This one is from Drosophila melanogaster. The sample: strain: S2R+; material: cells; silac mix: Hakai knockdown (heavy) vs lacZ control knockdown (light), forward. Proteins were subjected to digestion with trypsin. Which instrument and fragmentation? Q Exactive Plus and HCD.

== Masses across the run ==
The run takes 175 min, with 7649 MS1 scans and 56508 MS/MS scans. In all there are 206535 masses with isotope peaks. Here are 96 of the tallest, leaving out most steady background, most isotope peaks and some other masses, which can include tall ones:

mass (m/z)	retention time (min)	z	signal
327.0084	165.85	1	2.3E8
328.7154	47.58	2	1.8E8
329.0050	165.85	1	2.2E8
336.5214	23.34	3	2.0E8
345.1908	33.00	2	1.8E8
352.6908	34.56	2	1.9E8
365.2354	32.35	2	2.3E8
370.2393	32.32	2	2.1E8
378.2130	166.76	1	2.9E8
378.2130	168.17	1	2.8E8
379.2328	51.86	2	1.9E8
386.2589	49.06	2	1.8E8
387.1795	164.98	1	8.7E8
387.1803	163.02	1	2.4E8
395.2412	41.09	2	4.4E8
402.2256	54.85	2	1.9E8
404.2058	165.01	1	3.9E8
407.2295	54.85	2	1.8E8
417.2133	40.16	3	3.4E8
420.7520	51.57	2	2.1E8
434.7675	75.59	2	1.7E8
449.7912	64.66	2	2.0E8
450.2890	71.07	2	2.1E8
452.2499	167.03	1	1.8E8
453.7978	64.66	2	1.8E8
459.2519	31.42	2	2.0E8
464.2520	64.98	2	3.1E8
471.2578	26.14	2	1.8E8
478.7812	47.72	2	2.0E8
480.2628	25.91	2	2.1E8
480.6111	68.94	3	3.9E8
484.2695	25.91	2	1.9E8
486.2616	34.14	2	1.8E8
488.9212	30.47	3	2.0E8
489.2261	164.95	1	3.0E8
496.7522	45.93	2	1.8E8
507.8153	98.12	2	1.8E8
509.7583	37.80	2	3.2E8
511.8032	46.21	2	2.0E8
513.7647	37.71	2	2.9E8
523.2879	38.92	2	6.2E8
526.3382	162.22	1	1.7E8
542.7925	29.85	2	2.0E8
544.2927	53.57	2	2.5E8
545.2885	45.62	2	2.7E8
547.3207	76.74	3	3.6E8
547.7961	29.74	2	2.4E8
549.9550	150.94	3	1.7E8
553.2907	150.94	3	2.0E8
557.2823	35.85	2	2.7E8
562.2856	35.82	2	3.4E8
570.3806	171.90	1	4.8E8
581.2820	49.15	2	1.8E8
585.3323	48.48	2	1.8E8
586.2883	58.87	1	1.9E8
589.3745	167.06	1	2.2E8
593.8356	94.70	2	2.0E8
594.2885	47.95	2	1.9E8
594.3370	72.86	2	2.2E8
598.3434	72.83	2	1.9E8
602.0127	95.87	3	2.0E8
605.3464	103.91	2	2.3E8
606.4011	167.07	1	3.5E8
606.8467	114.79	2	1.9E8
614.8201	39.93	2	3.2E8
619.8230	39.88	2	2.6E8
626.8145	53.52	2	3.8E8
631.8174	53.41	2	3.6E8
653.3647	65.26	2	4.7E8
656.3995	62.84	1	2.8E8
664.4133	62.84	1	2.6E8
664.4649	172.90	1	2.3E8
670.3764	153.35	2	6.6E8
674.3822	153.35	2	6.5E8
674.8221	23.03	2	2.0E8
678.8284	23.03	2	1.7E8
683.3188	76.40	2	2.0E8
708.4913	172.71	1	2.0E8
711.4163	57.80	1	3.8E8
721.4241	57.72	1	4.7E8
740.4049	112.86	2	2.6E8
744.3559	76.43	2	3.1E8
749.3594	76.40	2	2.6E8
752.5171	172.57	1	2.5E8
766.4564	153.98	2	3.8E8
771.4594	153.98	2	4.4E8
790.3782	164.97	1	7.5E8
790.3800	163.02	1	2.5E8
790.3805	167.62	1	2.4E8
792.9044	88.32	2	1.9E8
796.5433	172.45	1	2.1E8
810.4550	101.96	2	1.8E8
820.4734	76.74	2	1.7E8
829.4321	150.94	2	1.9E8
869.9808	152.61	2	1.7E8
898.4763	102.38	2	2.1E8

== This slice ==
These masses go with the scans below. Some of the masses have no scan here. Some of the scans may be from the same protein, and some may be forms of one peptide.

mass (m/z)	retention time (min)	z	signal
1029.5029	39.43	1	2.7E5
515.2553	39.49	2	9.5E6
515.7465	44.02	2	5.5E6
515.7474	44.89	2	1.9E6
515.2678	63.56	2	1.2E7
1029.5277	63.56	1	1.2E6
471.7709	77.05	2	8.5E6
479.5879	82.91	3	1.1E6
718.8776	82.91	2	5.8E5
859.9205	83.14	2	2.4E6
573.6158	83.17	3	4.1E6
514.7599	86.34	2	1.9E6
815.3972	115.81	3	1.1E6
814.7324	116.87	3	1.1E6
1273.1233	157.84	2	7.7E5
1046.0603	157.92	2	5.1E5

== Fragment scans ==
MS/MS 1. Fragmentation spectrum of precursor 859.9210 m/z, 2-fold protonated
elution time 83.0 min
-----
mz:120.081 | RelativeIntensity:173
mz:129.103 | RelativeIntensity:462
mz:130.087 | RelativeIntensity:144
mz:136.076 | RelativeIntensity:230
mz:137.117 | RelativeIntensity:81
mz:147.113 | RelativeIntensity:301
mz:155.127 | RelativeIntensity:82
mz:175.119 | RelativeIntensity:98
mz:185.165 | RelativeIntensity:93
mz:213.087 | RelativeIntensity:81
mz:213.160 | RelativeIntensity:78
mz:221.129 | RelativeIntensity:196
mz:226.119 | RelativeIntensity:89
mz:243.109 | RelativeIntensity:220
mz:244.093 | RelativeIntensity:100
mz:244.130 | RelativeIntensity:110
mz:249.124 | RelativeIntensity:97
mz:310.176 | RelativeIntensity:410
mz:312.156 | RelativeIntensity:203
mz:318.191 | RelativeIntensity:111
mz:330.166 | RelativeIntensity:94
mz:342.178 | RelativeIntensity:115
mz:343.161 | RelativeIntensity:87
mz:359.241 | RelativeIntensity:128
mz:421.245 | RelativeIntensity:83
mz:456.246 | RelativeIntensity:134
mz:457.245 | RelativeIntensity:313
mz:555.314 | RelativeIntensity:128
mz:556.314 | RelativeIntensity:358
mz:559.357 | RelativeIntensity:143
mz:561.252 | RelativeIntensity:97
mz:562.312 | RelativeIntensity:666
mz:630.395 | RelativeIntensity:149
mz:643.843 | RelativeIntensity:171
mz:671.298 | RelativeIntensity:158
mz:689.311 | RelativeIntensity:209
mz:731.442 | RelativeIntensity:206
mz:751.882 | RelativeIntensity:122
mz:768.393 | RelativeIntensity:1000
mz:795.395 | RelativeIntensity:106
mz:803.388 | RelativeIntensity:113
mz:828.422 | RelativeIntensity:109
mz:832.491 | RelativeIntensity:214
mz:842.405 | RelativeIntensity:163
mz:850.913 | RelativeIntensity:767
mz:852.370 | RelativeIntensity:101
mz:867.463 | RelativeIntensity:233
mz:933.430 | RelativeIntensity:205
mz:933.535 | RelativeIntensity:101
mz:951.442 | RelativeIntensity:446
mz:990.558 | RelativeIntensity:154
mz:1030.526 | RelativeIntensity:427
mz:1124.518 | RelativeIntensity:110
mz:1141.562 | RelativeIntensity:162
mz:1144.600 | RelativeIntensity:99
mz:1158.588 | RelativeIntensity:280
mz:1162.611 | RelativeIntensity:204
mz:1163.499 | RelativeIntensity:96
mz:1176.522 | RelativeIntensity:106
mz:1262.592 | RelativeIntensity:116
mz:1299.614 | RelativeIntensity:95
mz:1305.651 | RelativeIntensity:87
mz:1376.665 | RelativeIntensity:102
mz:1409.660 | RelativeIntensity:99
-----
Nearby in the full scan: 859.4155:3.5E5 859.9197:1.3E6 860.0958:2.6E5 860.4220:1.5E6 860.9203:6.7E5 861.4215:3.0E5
Fragment matches:
| m/z | ion |
|---|---|
| 120.08 | immonium F |
| 129.10 | y1-H2O |
| 130.09 | y1-NH3 |
| 136.08 | immonium Y |
| 147.11 | y1 |
| 213.09 | int(PD) |
| 244.13 | int(DK) |
| 310.18 | y2 |
| 312.16 | int(VPD) |
| 457.25 | y3 |
| 556.31 | y4 |
| 561.25 | b5 |
| 643.84 | y10(2+) |
| 671.30 | b6-H2O |
| 689.31 | b6 |
| 751.88 | y12(2+) |
| 768.39 | y6 |
| 795.40 | y13(2+) |
| 850.91 | prec-H2O(2+) |
| 852.37 | b7 |
| 867.46 | y7 |
| 933.43 | b8-H2O |
| 951.44 | b8 |
| 1030.53 | y8 |
| 1141.56 | y9-NH3 |
| 1158.59 | y9 |
| 1262.59 | b11 |
| 1409.66 | b12 |
Best candidate: ESTDKQYVPDVFYK
Confidence: 99%
Alternative assignments: none close

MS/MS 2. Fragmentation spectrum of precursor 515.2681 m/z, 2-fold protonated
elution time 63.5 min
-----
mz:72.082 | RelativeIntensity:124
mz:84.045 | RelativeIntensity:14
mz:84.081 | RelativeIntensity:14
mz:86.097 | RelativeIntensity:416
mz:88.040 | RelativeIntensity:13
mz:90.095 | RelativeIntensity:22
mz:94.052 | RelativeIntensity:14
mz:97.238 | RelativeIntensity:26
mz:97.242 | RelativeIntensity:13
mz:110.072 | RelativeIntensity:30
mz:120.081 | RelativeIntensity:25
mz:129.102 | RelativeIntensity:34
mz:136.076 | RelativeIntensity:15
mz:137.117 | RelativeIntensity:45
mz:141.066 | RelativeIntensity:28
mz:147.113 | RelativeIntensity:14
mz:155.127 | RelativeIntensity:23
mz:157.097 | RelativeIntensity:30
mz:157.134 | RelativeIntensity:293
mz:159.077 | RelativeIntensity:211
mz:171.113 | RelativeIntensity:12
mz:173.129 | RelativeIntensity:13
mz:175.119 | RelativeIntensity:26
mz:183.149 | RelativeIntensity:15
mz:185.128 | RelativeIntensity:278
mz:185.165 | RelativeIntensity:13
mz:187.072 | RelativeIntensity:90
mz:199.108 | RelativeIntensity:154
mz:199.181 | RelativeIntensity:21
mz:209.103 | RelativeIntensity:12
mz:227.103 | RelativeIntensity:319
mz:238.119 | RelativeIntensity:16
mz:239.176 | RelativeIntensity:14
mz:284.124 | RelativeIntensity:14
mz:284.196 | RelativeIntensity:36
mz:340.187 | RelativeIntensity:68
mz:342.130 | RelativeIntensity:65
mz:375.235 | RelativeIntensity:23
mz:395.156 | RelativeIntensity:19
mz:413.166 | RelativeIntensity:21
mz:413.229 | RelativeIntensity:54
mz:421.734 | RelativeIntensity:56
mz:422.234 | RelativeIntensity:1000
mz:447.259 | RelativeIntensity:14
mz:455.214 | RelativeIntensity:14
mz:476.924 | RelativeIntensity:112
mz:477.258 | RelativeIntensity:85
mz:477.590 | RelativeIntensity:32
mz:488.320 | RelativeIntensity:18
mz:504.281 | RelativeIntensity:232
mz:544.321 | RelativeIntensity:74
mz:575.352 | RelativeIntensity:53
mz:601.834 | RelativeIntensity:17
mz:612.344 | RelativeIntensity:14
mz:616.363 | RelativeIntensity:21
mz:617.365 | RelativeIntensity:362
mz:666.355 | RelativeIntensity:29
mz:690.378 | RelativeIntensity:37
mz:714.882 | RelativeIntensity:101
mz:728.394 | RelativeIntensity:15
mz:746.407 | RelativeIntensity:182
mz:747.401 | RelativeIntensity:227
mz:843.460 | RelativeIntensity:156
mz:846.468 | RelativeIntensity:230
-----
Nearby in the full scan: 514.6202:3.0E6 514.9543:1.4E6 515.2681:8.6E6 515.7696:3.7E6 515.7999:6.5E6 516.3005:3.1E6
Fragment matches:
| m/z | ion |
|---|---|
| 72.08 | immonium V |
| 84.05 | immonium E-H2O |
| 86.10 | immonium L/I |
| 88.04 | a1 |
| 136.08 | immonium Y |
| 159.08 | a2 |
| 171.11 | int(LG) |
| 185.13 | y1 |
| 187.07 | b2 |
| 199.11 | int(PE-CO) |
| 227.10 | int(PE) |
| 284.12 | b3 |
| 284.20 | y2 |
| 340.19 | int(PEL) |
| 395.16 | b4-H2O |
| 413.17 | b4 |
| 413.23 | y7-H2O(2+) |
| 422.23 | y7(2+) |
| 447.26 | y3 |
| 504.28 | y4 |
| 617.37 | y5 |
| 728.39 | y6-H2O |
| 746.41 | y6 |
| 843.46 | y7 |
Best candidate: DAPELGYVR(+10.01)
Confidence: 99%
Alternative assignments: none close

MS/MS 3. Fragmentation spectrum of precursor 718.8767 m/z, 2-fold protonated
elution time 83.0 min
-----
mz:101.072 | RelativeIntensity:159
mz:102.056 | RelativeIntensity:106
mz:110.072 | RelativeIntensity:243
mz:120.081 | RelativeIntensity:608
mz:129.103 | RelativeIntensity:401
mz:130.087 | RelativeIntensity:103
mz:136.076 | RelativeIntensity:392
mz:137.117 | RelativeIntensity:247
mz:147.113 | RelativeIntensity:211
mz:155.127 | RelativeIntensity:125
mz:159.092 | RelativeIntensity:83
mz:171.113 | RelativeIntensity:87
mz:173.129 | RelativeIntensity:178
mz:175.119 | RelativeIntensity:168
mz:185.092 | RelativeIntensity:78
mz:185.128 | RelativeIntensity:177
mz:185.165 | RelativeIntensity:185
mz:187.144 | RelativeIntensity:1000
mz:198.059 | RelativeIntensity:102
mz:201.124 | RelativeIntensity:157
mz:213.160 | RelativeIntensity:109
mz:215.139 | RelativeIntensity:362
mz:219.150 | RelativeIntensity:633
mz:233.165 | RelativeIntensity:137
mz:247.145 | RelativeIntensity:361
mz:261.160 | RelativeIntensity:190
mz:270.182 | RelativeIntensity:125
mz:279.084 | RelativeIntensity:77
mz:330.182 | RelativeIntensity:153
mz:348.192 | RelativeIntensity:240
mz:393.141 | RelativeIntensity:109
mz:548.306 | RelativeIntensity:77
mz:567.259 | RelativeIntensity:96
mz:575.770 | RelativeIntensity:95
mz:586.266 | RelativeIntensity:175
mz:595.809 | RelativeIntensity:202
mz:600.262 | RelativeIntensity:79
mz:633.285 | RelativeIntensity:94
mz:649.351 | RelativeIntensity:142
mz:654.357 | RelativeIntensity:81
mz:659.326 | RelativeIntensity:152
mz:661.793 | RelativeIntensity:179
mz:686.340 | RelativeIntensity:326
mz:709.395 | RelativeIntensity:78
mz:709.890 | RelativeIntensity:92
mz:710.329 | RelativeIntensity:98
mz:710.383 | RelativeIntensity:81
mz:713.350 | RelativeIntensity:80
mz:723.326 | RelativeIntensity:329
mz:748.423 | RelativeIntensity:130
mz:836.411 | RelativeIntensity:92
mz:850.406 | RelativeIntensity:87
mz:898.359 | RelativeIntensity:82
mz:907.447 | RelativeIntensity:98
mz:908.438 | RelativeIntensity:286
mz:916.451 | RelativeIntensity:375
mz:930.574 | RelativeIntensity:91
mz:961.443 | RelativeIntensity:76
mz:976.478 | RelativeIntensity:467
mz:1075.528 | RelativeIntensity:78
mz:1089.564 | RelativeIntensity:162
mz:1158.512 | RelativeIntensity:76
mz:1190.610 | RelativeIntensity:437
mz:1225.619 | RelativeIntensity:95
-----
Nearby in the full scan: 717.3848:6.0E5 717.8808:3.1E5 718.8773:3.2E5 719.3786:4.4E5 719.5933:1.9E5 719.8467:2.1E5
Fragment matches:
| m/z | ion |
|---|---|
| 120.08 | immonium F |
| 129.10 | y1-H2O |
| 130.09 | y1-NH3 |
| 147.11 | y1 |
| 219.15 | a2 |
| 247.15 | b2 |
| 330.18 | b3-H2O |
| 348.19 | b3 |
| 548.31 | y5 |
| 595.81 | y10(2+) |
| 649.35 | y6 |
| 748.42 | y7 |
| 976.48 | y8 |
| 1089.56 | y9 |
| 1190.61 | y10 |
Best candidate: FVTIC(+125.05)VTGDKTK
Confidence: 99%
Alternative assignments: none close

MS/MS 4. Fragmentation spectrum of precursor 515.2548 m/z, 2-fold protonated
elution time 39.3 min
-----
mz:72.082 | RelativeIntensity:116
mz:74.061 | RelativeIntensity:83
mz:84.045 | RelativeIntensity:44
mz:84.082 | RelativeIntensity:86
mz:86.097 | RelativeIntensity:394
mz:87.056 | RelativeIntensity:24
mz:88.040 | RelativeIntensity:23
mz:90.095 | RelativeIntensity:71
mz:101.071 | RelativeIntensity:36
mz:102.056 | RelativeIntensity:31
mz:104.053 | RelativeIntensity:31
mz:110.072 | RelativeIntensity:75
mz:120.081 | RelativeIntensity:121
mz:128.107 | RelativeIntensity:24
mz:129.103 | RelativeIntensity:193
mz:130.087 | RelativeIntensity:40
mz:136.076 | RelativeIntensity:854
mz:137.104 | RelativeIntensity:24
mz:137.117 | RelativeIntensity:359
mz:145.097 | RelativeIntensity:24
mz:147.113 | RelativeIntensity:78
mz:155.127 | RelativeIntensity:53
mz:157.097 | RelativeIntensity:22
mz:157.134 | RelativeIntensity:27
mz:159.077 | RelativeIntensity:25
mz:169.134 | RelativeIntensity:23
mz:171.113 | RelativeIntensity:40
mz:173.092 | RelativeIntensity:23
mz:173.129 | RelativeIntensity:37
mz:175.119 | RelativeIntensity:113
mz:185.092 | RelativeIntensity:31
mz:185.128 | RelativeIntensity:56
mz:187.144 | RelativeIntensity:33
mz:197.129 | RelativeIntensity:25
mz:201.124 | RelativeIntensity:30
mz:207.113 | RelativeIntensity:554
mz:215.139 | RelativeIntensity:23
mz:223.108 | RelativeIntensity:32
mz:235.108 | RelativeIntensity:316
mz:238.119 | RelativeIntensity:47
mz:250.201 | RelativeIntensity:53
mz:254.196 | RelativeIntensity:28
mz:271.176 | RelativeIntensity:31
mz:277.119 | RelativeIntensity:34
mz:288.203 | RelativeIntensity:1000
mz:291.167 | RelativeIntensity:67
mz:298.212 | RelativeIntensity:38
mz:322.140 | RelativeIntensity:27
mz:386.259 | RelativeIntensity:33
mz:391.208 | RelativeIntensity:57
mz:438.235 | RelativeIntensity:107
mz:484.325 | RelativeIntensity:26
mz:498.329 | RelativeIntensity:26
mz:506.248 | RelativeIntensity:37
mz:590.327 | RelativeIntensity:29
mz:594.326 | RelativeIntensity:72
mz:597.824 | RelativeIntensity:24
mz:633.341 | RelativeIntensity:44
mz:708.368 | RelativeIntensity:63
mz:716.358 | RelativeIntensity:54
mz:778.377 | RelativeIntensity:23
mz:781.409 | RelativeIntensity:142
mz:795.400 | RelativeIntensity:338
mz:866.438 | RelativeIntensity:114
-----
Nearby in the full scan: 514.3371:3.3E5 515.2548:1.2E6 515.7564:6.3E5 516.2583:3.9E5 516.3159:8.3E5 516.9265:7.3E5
Fragment matches:
| m/z | ion |
|---|---|
| 72.08 | immonium V |
| 84.08 | immonium K-NH3 |
| 87.06 | immonium N |
| 120.08 | immonium F |
| 129.10 | y1-H2O |
| 130.09 | y1-NH3 |
| 136.08 | immonium Y |
| 147.11 | y1 |
| 157.10 | int(GV) |
| 159.08 | int(AS) |
| 207.11 | a2 |
| 235.11 | b2 |
| 291.17 | y3 |
| 322.14 | b3 |
| 438.24 | y4 |
| 506.25 | prec-H2O(2+) |
| 594.33 | y6 |
| 708.37 | y7 |
| 778.38 | y8-NH3 |
| 795.40 | y8 |
| 866.44 | y9 |
Best candidate: YASNGVFGSK
Confidence: 99%
Alternative assignments: none close

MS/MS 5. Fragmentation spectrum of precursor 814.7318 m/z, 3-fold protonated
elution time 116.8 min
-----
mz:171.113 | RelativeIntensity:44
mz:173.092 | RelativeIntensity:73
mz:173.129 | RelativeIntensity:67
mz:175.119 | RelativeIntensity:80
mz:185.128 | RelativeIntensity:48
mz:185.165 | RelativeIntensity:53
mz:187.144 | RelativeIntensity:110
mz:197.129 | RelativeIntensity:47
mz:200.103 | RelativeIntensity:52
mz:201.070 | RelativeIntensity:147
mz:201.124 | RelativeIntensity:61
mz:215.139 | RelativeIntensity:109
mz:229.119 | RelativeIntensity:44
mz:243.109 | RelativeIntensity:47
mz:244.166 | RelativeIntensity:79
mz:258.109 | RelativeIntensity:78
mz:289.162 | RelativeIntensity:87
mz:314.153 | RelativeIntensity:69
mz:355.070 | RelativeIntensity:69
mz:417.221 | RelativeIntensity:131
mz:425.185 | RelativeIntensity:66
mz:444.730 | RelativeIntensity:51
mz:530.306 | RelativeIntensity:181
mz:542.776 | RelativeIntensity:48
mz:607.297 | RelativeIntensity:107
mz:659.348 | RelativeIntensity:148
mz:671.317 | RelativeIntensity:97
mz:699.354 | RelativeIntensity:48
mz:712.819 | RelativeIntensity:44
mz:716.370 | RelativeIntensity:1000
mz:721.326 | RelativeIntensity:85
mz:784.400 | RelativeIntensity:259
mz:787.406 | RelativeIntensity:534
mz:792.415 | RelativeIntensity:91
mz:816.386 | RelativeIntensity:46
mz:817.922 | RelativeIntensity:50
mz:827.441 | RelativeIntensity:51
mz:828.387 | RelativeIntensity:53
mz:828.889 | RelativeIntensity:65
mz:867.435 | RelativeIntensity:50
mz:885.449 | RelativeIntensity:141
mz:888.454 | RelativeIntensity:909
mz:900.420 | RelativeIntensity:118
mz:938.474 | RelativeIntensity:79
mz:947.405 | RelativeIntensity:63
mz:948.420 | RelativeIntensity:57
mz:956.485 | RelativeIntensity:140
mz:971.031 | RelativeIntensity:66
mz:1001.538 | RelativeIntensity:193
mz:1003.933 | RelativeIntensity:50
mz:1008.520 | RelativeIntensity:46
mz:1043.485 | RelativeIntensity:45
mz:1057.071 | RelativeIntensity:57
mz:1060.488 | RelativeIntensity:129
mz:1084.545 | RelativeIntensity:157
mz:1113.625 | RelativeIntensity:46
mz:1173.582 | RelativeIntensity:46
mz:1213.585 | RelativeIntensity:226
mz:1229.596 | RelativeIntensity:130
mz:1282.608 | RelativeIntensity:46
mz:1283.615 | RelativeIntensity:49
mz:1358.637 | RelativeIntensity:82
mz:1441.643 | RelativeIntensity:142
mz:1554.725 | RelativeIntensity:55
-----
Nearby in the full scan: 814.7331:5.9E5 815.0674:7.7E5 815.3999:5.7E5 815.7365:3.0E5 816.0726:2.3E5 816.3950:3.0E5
Fragment matches:
| m/z | ion |
|---|---|
| 171.11 | b2 |
| 173.09 | int(TA) |
| 175.12 | y1 |
| 187.14 | int(IT-CO) |
| 197.13 | int(IT-H2O) |
| 200.10 | int(AQ) |
| 215.14 | int(IT) |
| 243.11 | int(QN) |
| 258.11 | int(QE) |
| 289.16 | y2 |
| 417.22 | y3 |
| 444.73 | y8(2+) |
| 530.31 | y4 |
| 542.78 | b10(2+) |
| 607.30 | b11(2+) |
| 659.35 | y5 |
| 671.32 | b6 |
| 712.82 | b12-NH3(2+) |
| 716.37 | y6 |
| 721.33 | b12(2+) |
| 784.40 | b7 |
| 787.41 | y7 |
| 828.39 | b14(2+) |
| 828.89 | b14(2+) 13C |
| 867.44 | b8-H2O |
| 885.45 | b8 |
| 888.45 | y8 |
| 938.47 | b9-H2O |
| 956.49 | b9 |
| 1001.54 | y9 |
| 1084.55 | b10 |
| 1213.59 | b11 |
| 1229.60 | y10 |
| 1358.64 | y11 |
| 1441.64 | b12 |
| 1554.73 | b13 |
Best candidate: GIESHFITAQEC(+125.05)ITAGELQNR
Confidence: 99%
Alternative assignments: none close

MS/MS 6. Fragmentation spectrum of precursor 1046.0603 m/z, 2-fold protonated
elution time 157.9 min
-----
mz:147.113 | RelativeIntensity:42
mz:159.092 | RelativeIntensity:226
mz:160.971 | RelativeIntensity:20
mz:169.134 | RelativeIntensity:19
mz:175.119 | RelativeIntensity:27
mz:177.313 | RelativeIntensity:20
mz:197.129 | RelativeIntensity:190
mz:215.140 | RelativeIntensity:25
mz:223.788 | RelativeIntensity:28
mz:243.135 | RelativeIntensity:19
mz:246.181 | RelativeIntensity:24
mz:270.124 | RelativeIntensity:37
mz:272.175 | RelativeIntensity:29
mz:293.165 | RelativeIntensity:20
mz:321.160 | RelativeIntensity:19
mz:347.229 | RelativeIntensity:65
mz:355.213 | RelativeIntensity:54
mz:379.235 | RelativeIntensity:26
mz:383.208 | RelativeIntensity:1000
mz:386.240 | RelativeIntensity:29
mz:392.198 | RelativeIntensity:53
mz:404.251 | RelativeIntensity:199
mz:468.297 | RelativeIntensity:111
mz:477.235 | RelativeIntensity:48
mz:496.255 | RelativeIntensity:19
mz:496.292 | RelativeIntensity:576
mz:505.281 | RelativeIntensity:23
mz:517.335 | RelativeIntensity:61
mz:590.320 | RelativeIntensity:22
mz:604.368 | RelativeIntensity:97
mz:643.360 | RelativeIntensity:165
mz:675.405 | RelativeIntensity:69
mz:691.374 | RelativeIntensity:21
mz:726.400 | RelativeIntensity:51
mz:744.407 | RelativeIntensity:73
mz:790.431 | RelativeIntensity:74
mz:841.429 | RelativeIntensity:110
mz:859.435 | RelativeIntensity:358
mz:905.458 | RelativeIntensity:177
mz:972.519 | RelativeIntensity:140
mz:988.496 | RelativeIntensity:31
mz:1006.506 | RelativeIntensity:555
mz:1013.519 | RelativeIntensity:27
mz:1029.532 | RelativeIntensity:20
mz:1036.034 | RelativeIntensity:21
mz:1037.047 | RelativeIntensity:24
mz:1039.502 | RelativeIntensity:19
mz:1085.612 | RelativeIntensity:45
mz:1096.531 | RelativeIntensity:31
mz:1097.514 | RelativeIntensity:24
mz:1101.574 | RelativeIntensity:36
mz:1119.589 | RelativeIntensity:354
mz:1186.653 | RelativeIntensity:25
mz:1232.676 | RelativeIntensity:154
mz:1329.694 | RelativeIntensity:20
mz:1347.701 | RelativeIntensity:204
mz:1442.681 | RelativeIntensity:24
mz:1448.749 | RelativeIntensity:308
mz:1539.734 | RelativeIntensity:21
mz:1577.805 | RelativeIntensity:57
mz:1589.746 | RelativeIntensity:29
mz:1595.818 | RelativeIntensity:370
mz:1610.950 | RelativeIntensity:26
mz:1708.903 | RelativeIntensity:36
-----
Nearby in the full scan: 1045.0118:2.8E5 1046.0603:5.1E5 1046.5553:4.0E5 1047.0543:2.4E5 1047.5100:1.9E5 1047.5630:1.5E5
Fragment matches:
| m/z | ion |
|---|---|
| 147.11 | y1 |
| 159.09 | immonium W |
| 169.13 | a2 |
| 197.13 | b2 |
| 215.14 | int(IT) |
| 246.18 | y2 |
| 347.23 | y3 |
| 355.21 | a3 |
| 383.21 | b3 |
| 386.24 | y4-H2O |
| 404.25 | y4 |
| 468.30 | a4 |
| 477.24 | int(IFTD) |
| 496.29 | b4 |
| 517.34 | y5 |
| 604.37 | y6 |
| 643.36 | b5 |
| 675.41 | y7 |
| 726.40 | b6-H2O |
| 744.41 | b6 |
| 790.43 | y8 |
| 841.43 | b7-H2O |
| 859.44 | b7 |
| 905.46 | y9 |
| 972.52 | b8 |
| 988.50 | y10-H2O |
| 1006.51 | y10 |
| 1037.05 | prec-H2O(2+) |
| 1085.61 | b9 |
| 1101.57 | y11-H2O |
| 1119.59 | y11 |
| 1186.65 | b10 |
| 1232.68 | y12 |
| 1329.69 | y13-H2O |
| 1347.70 | y13 |
| 1448.75 | y14 |
| 1577.81 | y15-H2O |
| 1595.82 | y15 |
| 1708.90 | y16 |
Best candidate: (+26.02)-IGWIFTDLITDDASIGTVK
Confidence: 90%
Alternative assignments: none close

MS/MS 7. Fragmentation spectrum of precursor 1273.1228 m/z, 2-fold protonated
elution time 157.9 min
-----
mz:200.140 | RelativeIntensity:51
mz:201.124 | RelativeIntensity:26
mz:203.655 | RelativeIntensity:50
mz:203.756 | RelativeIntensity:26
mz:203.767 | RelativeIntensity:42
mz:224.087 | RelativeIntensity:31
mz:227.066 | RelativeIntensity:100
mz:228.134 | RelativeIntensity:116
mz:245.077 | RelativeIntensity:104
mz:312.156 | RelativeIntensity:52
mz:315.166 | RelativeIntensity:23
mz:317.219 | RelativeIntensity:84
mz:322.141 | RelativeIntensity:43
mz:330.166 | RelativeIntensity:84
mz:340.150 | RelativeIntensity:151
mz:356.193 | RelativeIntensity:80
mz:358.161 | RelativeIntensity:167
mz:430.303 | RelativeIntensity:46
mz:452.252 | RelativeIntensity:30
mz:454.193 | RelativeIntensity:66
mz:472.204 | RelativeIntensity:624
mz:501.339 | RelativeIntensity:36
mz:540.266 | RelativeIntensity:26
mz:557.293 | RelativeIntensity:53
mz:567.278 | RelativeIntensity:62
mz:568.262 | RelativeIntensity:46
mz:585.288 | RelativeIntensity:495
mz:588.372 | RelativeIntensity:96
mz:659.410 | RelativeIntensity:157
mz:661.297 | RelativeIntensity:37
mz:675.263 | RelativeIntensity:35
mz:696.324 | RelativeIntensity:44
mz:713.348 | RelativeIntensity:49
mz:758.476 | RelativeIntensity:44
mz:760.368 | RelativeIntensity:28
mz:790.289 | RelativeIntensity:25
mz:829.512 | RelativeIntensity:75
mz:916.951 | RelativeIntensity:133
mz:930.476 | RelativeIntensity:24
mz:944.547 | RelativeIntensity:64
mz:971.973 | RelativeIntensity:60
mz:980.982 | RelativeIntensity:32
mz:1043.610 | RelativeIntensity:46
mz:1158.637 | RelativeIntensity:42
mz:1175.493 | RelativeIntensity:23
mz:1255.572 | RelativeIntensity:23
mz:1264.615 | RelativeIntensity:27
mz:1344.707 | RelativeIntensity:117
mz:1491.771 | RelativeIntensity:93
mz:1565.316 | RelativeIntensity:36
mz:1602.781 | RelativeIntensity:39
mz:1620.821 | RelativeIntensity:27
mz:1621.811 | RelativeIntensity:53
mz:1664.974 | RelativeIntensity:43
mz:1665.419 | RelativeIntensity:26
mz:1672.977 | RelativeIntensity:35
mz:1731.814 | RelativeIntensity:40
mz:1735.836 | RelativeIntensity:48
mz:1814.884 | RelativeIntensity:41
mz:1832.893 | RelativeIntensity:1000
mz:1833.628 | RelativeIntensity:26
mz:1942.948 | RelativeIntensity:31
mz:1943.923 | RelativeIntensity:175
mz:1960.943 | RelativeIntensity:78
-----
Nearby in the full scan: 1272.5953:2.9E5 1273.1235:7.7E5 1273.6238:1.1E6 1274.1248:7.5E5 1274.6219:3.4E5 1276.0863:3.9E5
Fragment matches:
| m/z | ion |
|---|---|
| 200.14 | int(IN-CO) |
| 201.12 | int(SI) |
| 227.07 | b2-H2O |
| 228.13 | int(IN) |
| 245.08 | b2 |
| 315.17 | int(SIN) |
| 317.22 | y3 |
| 330.17 | a3 |
| 340.15 | b3-H2O |
| 356.19 | int(NIQ) |
| 358.16 | b3 |
| 430.30 | y4 |
| 454.19 | b4-H2O |
| 472.20 | b4 |
| 501.34 | y5 |
| 557.29 | a5 |
| 567.28 | b5-H2O |
| 568.26 | b5-NH3 |
| 585.29 | b5 |
| 588.37 | y6 |
| 659.41 | y7 |
| 675.26 | int(PDEFAD) |
| 696.32 | b6-NH3 |
| 713.35 | b6 |
| 758.48 | y8 |
| 829.51 | y9 |
| 916.95 | y18(2+) |
| 944.55 | y10 |
| 971.97 | y19-H2O(2+) |
| 980.98 | y19(2+) |
| 1043.61 | y11 |
| 1158.64 | y12 |
| 1264.62 | prec-NH3(2+) |
| 1344.71 | y14 |
| 1491.77 | y15 |
| 1620.82 | y16 |
| 1735.84 | y17 |
| 1814.88 | y18-H2O |
| 1832.89 | y18 |
| 1942.95 | y19-H2O |
| 1943.92 | y19-NH3 |
| 1960.94 | y19 |
Best candidate: (+42.01)-DSINIQPDEFADDVDAVASALGLK
Confidence: 85%
Alternative assignments: none close

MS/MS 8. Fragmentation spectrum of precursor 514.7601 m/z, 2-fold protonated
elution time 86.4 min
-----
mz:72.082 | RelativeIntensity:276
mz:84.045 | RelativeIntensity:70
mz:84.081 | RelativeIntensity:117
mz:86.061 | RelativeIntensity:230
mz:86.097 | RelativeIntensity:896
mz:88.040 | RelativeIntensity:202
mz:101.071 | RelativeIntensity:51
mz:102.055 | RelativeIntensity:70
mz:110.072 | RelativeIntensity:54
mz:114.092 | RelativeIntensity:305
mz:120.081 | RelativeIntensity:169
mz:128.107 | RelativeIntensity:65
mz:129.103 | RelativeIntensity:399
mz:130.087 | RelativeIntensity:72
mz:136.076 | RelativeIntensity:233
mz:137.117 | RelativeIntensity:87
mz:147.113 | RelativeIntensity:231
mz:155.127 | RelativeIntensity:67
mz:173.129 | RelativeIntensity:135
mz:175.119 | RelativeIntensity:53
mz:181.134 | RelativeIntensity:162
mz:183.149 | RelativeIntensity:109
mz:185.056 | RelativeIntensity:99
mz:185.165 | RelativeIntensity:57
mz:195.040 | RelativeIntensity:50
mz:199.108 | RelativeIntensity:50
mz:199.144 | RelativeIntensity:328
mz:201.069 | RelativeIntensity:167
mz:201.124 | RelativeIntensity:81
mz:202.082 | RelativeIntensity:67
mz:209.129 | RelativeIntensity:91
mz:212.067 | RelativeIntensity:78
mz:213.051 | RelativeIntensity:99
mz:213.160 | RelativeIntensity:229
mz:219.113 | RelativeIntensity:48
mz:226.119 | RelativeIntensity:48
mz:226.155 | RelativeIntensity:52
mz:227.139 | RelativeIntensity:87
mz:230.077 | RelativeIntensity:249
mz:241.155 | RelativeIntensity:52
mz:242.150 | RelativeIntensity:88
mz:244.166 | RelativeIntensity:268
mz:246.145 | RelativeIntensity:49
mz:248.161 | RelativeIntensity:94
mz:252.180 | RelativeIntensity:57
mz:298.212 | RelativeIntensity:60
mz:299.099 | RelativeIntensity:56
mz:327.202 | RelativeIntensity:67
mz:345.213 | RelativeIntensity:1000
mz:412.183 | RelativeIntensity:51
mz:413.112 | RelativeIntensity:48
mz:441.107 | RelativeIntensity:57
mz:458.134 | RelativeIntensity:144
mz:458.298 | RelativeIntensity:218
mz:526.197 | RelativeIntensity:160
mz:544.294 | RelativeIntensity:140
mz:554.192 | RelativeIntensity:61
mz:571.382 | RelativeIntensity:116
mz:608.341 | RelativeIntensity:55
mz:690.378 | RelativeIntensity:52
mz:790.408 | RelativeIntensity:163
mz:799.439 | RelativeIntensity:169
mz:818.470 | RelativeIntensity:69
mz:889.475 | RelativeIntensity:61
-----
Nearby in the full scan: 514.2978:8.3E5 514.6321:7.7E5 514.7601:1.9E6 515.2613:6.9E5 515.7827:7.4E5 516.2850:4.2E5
Fragment matches:
| m/z | ion |
|---|---|
| 84.08 | immonium K-NH3 |
| 86.10 | immonium L/I |
| 88.04 | a1 |
| 129.10 | y1-H2O |
| 130.09 | y1-NH3 |
| 147.11 | y1 |
| 199.11 | int(PT) |
| 202.08 | a2 |
| 212.07 | b2-H2O |
| 213.05 | b2-NH3 |
| 230.08 | b2 |
| 248.16 | y2 |
| 327.20 | y3-H2O |
| 345.21 | y3 |
| 441.11 | b3-NH3 |
| 458.13 | b3 |
| 458.30 | y4 |
| 554.19 | b4-NH3 |
| 571.38 | y5 |
| 799.44 | y6 |
Best candidate: DNC(+125.05)LIPTK
Confidence: 99%
Alternative assignments: none close

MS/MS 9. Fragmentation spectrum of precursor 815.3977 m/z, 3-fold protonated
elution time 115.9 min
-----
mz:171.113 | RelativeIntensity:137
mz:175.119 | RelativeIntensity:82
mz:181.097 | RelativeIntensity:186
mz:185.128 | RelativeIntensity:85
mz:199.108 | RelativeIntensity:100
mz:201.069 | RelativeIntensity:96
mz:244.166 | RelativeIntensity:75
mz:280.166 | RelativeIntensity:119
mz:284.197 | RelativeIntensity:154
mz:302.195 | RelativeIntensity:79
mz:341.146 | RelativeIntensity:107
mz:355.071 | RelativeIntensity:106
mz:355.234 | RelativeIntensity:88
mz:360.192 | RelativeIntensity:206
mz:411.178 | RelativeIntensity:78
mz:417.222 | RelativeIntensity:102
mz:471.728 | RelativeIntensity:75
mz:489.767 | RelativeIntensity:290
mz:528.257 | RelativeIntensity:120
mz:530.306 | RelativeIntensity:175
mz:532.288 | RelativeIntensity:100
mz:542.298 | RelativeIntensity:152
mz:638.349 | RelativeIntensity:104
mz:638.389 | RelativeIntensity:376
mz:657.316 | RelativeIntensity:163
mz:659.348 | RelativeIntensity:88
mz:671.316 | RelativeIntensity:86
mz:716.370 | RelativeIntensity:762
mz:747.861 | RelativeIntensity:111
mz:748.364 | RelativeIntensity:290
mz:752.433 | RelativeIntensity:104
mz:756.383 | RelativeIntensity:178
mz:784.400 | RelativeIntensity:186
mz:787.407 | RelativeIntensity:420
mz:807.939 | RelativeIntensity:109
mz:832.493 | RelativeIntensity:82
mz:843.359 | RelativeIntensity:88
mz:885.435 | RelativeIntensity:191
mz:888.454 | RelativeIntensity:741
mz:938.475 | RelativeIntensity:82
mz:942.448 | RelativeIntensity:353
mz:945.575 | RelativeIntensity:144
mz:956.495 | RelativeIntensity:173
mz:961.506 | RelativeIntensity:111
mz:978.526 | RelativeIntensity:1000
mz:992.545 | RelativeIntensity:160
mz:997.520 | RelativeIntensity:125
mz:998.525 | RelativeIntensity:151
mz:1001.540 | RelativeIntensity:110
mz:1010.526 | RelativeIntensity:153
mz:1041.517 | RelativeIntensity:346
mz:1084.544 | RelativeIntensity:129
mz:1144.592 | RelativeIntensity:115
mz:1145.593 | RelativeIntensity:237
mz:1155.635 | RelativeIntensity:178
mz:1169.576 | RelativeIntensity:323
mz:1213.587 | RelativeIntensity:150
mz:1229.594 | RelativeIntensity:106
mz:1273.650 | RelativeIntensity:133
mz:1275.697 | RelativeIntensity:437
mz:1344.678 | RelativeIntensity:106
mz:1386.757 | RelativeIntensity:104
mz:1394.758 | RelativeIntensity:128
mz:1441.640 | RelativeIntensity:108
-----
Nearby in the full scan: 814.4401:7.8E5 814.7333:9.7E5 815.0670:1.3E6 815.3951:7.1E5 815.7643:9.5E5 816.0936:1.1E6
Fragment matches:
| m/z | ion |
|---|---|
| 171.11 | b2 |
| 175.12 | y1 |
| 417.22 | y3 |
| 530.31 | y4 |
| 659.35 | y5 |
| 671.32 | b6 |
| 716.37 | y6 |
| 784.40 | b7 |
| 787.41 | y7 |
| 888.45 | y8 |
| 938.48 | b9-H2O |
| 1001.54 | y9 |
| 1084.54 | b10 |
| 1213.59 | b11 |
| 1229.59 | y10 |
| 1441.64 | b12 |
Best candidate: GIESHFITAQEC(+125.05)ITAGELQNR selected as M+2
Confidence: 99%
Alternative assignments: none close

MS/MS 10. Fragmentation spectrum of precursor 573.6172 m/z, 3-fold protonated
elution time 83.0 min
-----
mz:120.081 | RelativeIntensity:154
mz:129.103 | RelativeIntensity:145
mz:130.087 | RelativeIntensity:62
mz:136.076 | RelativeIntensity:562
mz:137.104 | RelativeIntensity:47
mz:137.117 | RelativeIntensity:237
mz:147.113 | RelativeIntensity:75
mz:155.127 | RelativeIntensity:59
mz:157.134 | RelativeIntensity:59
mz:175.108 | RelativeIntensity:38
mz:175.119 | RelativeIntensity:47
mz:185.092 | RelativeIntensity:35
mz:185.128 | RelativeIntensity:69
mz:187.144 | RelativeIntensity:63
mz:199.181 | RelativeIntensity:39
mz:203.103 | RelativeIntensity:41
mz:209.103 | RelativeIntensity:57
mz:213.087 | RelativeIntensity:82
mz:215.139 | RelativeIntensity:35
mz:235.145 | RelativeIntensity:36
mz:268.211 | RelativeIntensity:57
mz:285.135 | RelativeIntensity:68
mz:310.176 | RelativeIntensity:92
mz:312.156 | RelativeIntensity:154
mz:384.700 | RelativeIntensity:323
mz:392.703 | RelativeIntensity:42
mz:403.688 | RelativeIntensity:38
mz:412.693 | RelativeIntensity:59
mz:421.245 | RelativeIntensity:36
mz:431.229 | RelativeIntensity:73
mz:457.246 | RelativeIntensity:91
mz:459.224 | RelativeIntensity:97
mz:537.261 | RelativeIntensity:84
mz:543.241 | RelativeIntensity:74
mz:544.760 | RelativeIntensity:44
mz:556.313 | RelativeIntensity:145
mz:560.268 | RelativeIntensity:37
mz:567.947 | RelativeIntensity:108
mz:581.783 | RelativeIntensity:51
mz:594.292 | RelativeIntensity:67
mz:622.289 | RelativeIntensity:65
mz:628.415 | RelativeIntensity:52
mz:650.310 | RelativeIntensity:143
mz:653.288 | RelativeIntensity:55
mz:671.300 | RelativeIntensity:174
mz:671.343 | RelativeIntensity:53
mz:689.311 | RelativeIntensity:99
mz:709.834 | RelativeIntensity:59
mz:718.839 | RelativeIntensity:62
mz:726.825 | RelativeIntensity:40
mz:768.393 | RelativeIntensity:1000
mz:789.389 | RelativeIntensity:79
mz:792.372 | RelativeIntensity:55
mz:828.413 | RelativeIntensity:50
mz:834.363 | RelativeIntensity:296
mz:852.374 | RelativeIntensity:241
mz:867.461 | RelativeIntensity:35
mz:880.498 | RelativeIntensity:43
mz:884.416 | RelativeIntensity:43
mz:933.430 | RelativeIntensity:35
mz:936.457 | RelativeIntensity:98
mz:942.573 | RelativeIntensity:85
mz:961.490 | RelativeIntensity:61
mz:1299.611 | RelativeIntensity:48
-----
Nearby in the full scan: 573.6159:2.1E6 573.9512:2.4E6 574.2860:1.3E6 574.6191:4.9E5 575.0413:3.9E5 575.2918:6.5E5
Same neutral mass as scan 1, at another charge and at about the same time. Shared peaks include scan 1's b6, b7, y1, y2, y3, y4, y6 and y7.
Fragment matches:
| m/z | ion |
|---|---|
| 120.08 | immonium F |
| 129.10 | y1-H2O |
| 130.09 | y1-NH3 |
| 136.08 | immonium Y |
| 147.11 | y1 |
| 185.09 | int(PD-CO) |
| 213.09 | int(PD) |
| 310.18 | y2 |
| 312.16 | int(VPD) |
| 384.70 | y6(2+) |
| 457.25 | y3 |
| 459.22 | int(PDVF) |
| 543.24 | b5-H2O |
| 556.31 | y4 |
| 622.29 | int(PDVFY) |
| 671.30 | b6-H2O |
| 671.34 | y5 |
| 689.31 | b6 |
| 768.39 | y6 |
| 834.36 | b7-H2O |
| 852.37 | b7 |
| 867.46 | y7 |
| 933.43 | b8-H2O |
Best candidate: ESTDKQYVPDVFYK
Confidence: 99%
Alternative assignments: none close

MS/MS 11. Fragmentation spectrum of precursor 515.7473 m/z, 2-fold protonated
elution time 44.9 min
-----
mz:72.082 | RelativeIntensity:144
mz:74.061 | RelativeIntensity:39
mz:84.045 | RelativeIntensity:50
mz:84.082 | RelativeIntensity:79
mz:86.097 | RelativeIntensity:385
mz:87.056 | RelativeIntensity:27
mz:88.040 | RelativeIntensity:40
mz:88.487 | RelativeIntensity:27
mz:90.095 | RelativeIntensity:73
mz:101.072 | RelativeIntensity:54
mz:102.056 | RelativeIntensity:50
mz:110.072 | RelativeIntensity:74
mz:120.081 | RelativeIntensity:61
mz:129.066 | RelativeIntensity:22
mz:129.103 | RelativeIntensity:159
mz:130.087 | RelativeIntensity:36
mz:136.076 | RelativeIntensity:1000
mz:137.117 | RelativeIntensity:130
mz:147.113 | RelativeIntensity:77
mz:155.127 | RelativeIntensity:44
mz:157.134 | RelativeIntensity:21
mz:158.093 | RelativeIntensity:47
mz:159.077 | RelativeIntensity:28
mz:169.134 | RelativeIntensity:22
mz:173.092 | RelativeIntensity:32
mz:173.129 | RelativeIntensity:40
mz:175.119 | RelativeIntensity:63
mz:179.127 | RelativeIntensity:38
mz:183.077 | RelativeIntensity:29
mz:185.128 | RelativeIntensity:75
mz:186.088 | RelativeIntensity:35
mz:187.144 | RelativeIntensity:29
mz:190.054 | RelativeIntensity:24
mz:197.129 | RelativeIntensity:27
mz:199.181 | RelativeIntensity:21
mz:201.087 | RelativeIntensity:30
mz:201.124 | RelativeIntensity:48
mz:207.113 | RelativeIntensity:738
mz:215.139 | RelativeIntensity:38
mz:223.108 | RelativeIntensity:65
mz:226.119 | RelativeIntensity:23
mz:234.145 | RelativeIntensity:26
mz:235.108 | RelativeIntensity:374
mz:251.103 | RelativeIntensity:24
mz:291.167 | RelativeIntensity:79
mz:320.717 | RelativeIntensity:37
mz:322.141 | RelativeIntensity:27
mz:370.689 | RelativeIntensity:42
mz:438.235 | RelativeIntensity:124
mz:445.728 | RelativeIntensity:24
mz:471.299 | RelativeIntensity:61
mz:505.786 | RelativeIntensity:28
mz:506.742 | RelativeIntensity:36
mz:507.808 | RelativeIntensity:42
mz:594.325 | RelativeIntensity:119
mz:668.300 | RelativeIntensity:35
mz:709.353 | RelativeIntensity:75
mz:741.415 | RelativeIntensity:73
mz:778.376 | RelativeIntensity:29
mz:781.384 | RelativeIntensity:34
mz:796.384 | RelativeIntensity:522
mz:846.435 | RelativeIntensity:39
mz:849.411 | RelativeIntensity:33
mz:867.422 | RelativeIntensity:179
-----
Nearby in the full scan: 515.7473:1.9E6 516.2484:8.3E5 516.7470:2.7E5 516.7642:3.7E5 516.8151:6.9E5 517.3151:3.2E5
Compared with scan 4, the neutral mass is about 0.98 Da heavier. The peaks in common include that scan's b2, b3, y1, y3, y4 and y6. Moved by the same mass: scan 4's y7 to 709.35, y8 to 796.38, y9 to 867.42.
Fragment matches:
| m/z | ion |
|---|---|
| 72.08 | immonium V |
| 84.08 | immonium K-NH3 |
| 120.08 | immonium F |
| 129.10 | y1-H2O |
| 130.09 | y1-NH3 |
| 136.08 | immonium Y |
| 147.11 | y1 |
| 159.08 | int(AS) |
| 207.11 | a2 |
| 234.15 | y2 |
| 235.11 | b2 |
| 291.17 | y3 |
| 322.14 | b3 |
| 438.24 | y4 |
| 506.74 | prec-H2O(2+) |
| 594.33 | y6 |
| 709.35 | y7 |
| 778.38 | y8-H2O |
| 796.38 | y8 |
| 849.41 | y9-H2O |
| 867.42 | y9 |
Best candidate: YASN(+0.98)GVFGSK
Confidence: 99%
Alternative assignments: none close

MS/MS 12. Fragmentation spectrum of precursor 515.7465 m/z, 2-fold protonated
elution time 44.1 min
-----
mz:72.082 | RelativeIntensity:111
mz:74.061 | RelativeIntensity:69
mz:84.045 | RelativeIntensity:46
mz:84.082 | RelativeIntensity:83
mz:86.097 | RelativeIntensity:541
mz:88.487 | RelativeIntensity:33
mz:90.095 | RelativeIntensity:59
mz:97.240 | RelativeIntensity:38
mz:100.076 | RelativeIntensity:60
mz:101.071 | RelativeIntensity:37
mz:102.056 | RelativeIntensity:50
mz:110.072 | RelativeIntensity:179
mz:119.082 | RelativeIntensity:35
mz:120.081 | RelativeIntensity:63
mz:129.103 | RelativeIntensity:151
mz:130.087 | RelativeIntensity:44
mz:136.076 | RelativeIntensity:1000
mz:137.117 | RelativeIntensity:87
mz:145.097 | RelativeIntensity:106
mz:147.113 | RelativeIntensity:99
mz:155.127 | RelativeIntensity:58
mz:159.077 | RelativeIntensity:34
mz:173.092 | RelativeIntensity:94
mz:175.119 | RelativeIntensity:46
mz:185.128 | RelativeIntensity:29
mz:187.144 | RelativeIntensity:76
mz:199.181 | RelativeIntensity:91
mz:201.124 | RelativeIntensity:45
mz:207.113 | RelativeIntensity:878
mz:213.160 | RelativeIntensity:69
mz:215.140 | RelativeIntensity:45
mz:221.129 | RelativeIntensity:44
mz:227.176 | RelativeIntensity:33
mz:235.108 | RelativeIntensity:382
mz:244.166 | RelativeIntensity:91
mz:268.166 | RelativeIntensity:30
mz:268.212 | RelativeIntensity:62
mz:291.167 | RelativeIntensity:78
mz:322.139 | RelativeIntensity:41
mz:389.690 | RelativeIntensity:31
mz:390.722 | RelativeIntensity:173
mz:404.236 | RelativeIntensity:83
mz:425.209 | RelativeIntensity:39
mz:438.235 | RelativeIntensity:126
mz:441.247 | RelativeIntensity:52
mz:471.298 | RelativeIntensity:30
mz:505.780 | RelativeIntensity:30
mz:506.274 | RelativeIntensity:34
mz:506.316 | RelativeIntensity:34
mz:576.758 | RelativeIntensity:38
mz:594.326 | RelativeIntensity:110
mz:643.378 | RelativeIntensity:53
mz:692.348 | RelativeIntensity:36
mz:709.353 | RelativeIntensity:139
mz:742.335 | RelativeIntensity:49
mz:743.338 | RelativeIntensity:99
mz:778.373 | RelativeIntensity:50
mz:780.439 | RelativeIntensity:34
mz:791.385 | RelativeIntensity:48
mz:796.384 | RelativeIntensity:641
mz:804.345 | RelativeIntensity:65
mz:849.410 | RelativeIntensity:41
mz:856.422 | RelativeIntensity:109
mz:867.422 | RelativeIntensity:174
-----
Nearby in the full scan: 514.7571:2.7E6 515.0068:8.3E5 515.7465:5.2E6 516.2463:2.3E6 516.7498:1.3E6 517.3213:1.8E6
The same precursor as scan 11. Shared peaks include that scan's b3, y1, y3, y4, y6, y7, y8 and y9.
Fragment matches:
| m/z | ion |
|---|---|
| 72.08 | immonium V |
| 84.08 | immonium K-NH3 |
| 120.08 | immonium F |
| 129.10 | y1-H2O |
| 130.09 | y1-NH3 |
| 136.08 | immonium Y |
| 147.11 | y1 |
| 159.08 | int(AS) |
| 207.11 | a2 |
| 235.11 | b2 |
| 291.17 | y3 |
| 322.14 | b3 |
| 389.69 | y8-H2O(2+) |
| 425.21 | y9-H2O(2+) |
| 438.24 | y4 |
| 594.33 | y6 |
| 709.35 | y7 |
| 778.37 | y8-H2O |
| 796.38 | y8 |
| 849.41 | y9-H2O |
| 867.42 | y9 |
Best candidate: YASN(+0.98)GVFGSK
Confidence: 99%
Alternative assignments: none close

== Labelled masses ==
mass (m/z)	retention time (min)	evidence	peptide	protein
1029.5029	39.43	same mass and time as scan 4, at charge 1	YASNGVFGSK	Npl4
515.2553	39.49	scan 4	YASNGVFGSK	Npl4
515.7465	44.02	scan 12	YASN(+0.98)GVFGSK	Npl4
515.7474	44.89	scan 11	YASN(+0.98)GVFGSK	Npl4
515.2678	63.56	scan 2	DAPELGYVR(+10.01)	Npl4
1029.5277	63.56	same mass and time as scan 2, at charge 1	DAPELGYVR(+10.01)	Npl4
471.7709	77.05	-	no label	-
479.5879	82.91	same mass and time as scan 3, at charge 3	FVTIC(+125.05)VTGDKTK	Npl4
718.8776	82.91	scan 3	FVTIC(+125.05)VTGDKTK	Npl4
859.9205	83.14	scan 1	ESTDKQYVPDVFYK	Npl4
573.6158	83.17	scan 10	ESTDKQYVPDVFYK	Npl4
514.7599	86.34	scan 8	DNC(+125.05)LIPTK	Npl4
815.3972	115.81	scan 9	GIESHFITAQEC(+125.05)ITAGELQNR selected as M+2	Npl4
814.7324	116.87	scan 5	GIESHFITAQEC(+125.05)ITAGELQNR	Npl4
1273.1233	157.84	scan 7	(+42.01)-DSINIQPDEFADDVDAVASALGLK	Npl4
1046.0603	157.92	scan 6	(+26.02)-IGWIFTDLITDDASIGTVK	Npl4

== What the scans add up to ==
- Scans 1, 2, 3, 4, 5, 6, 7, 8, 9, 10, 11 and 12: 8 peptides of Nuclear protein localization protein 4 homolog (Npl4, Q9VBP9). These scans cover residues 317-340, 342-360, 364-384, 391-412 and 431-461 of its 652 residues.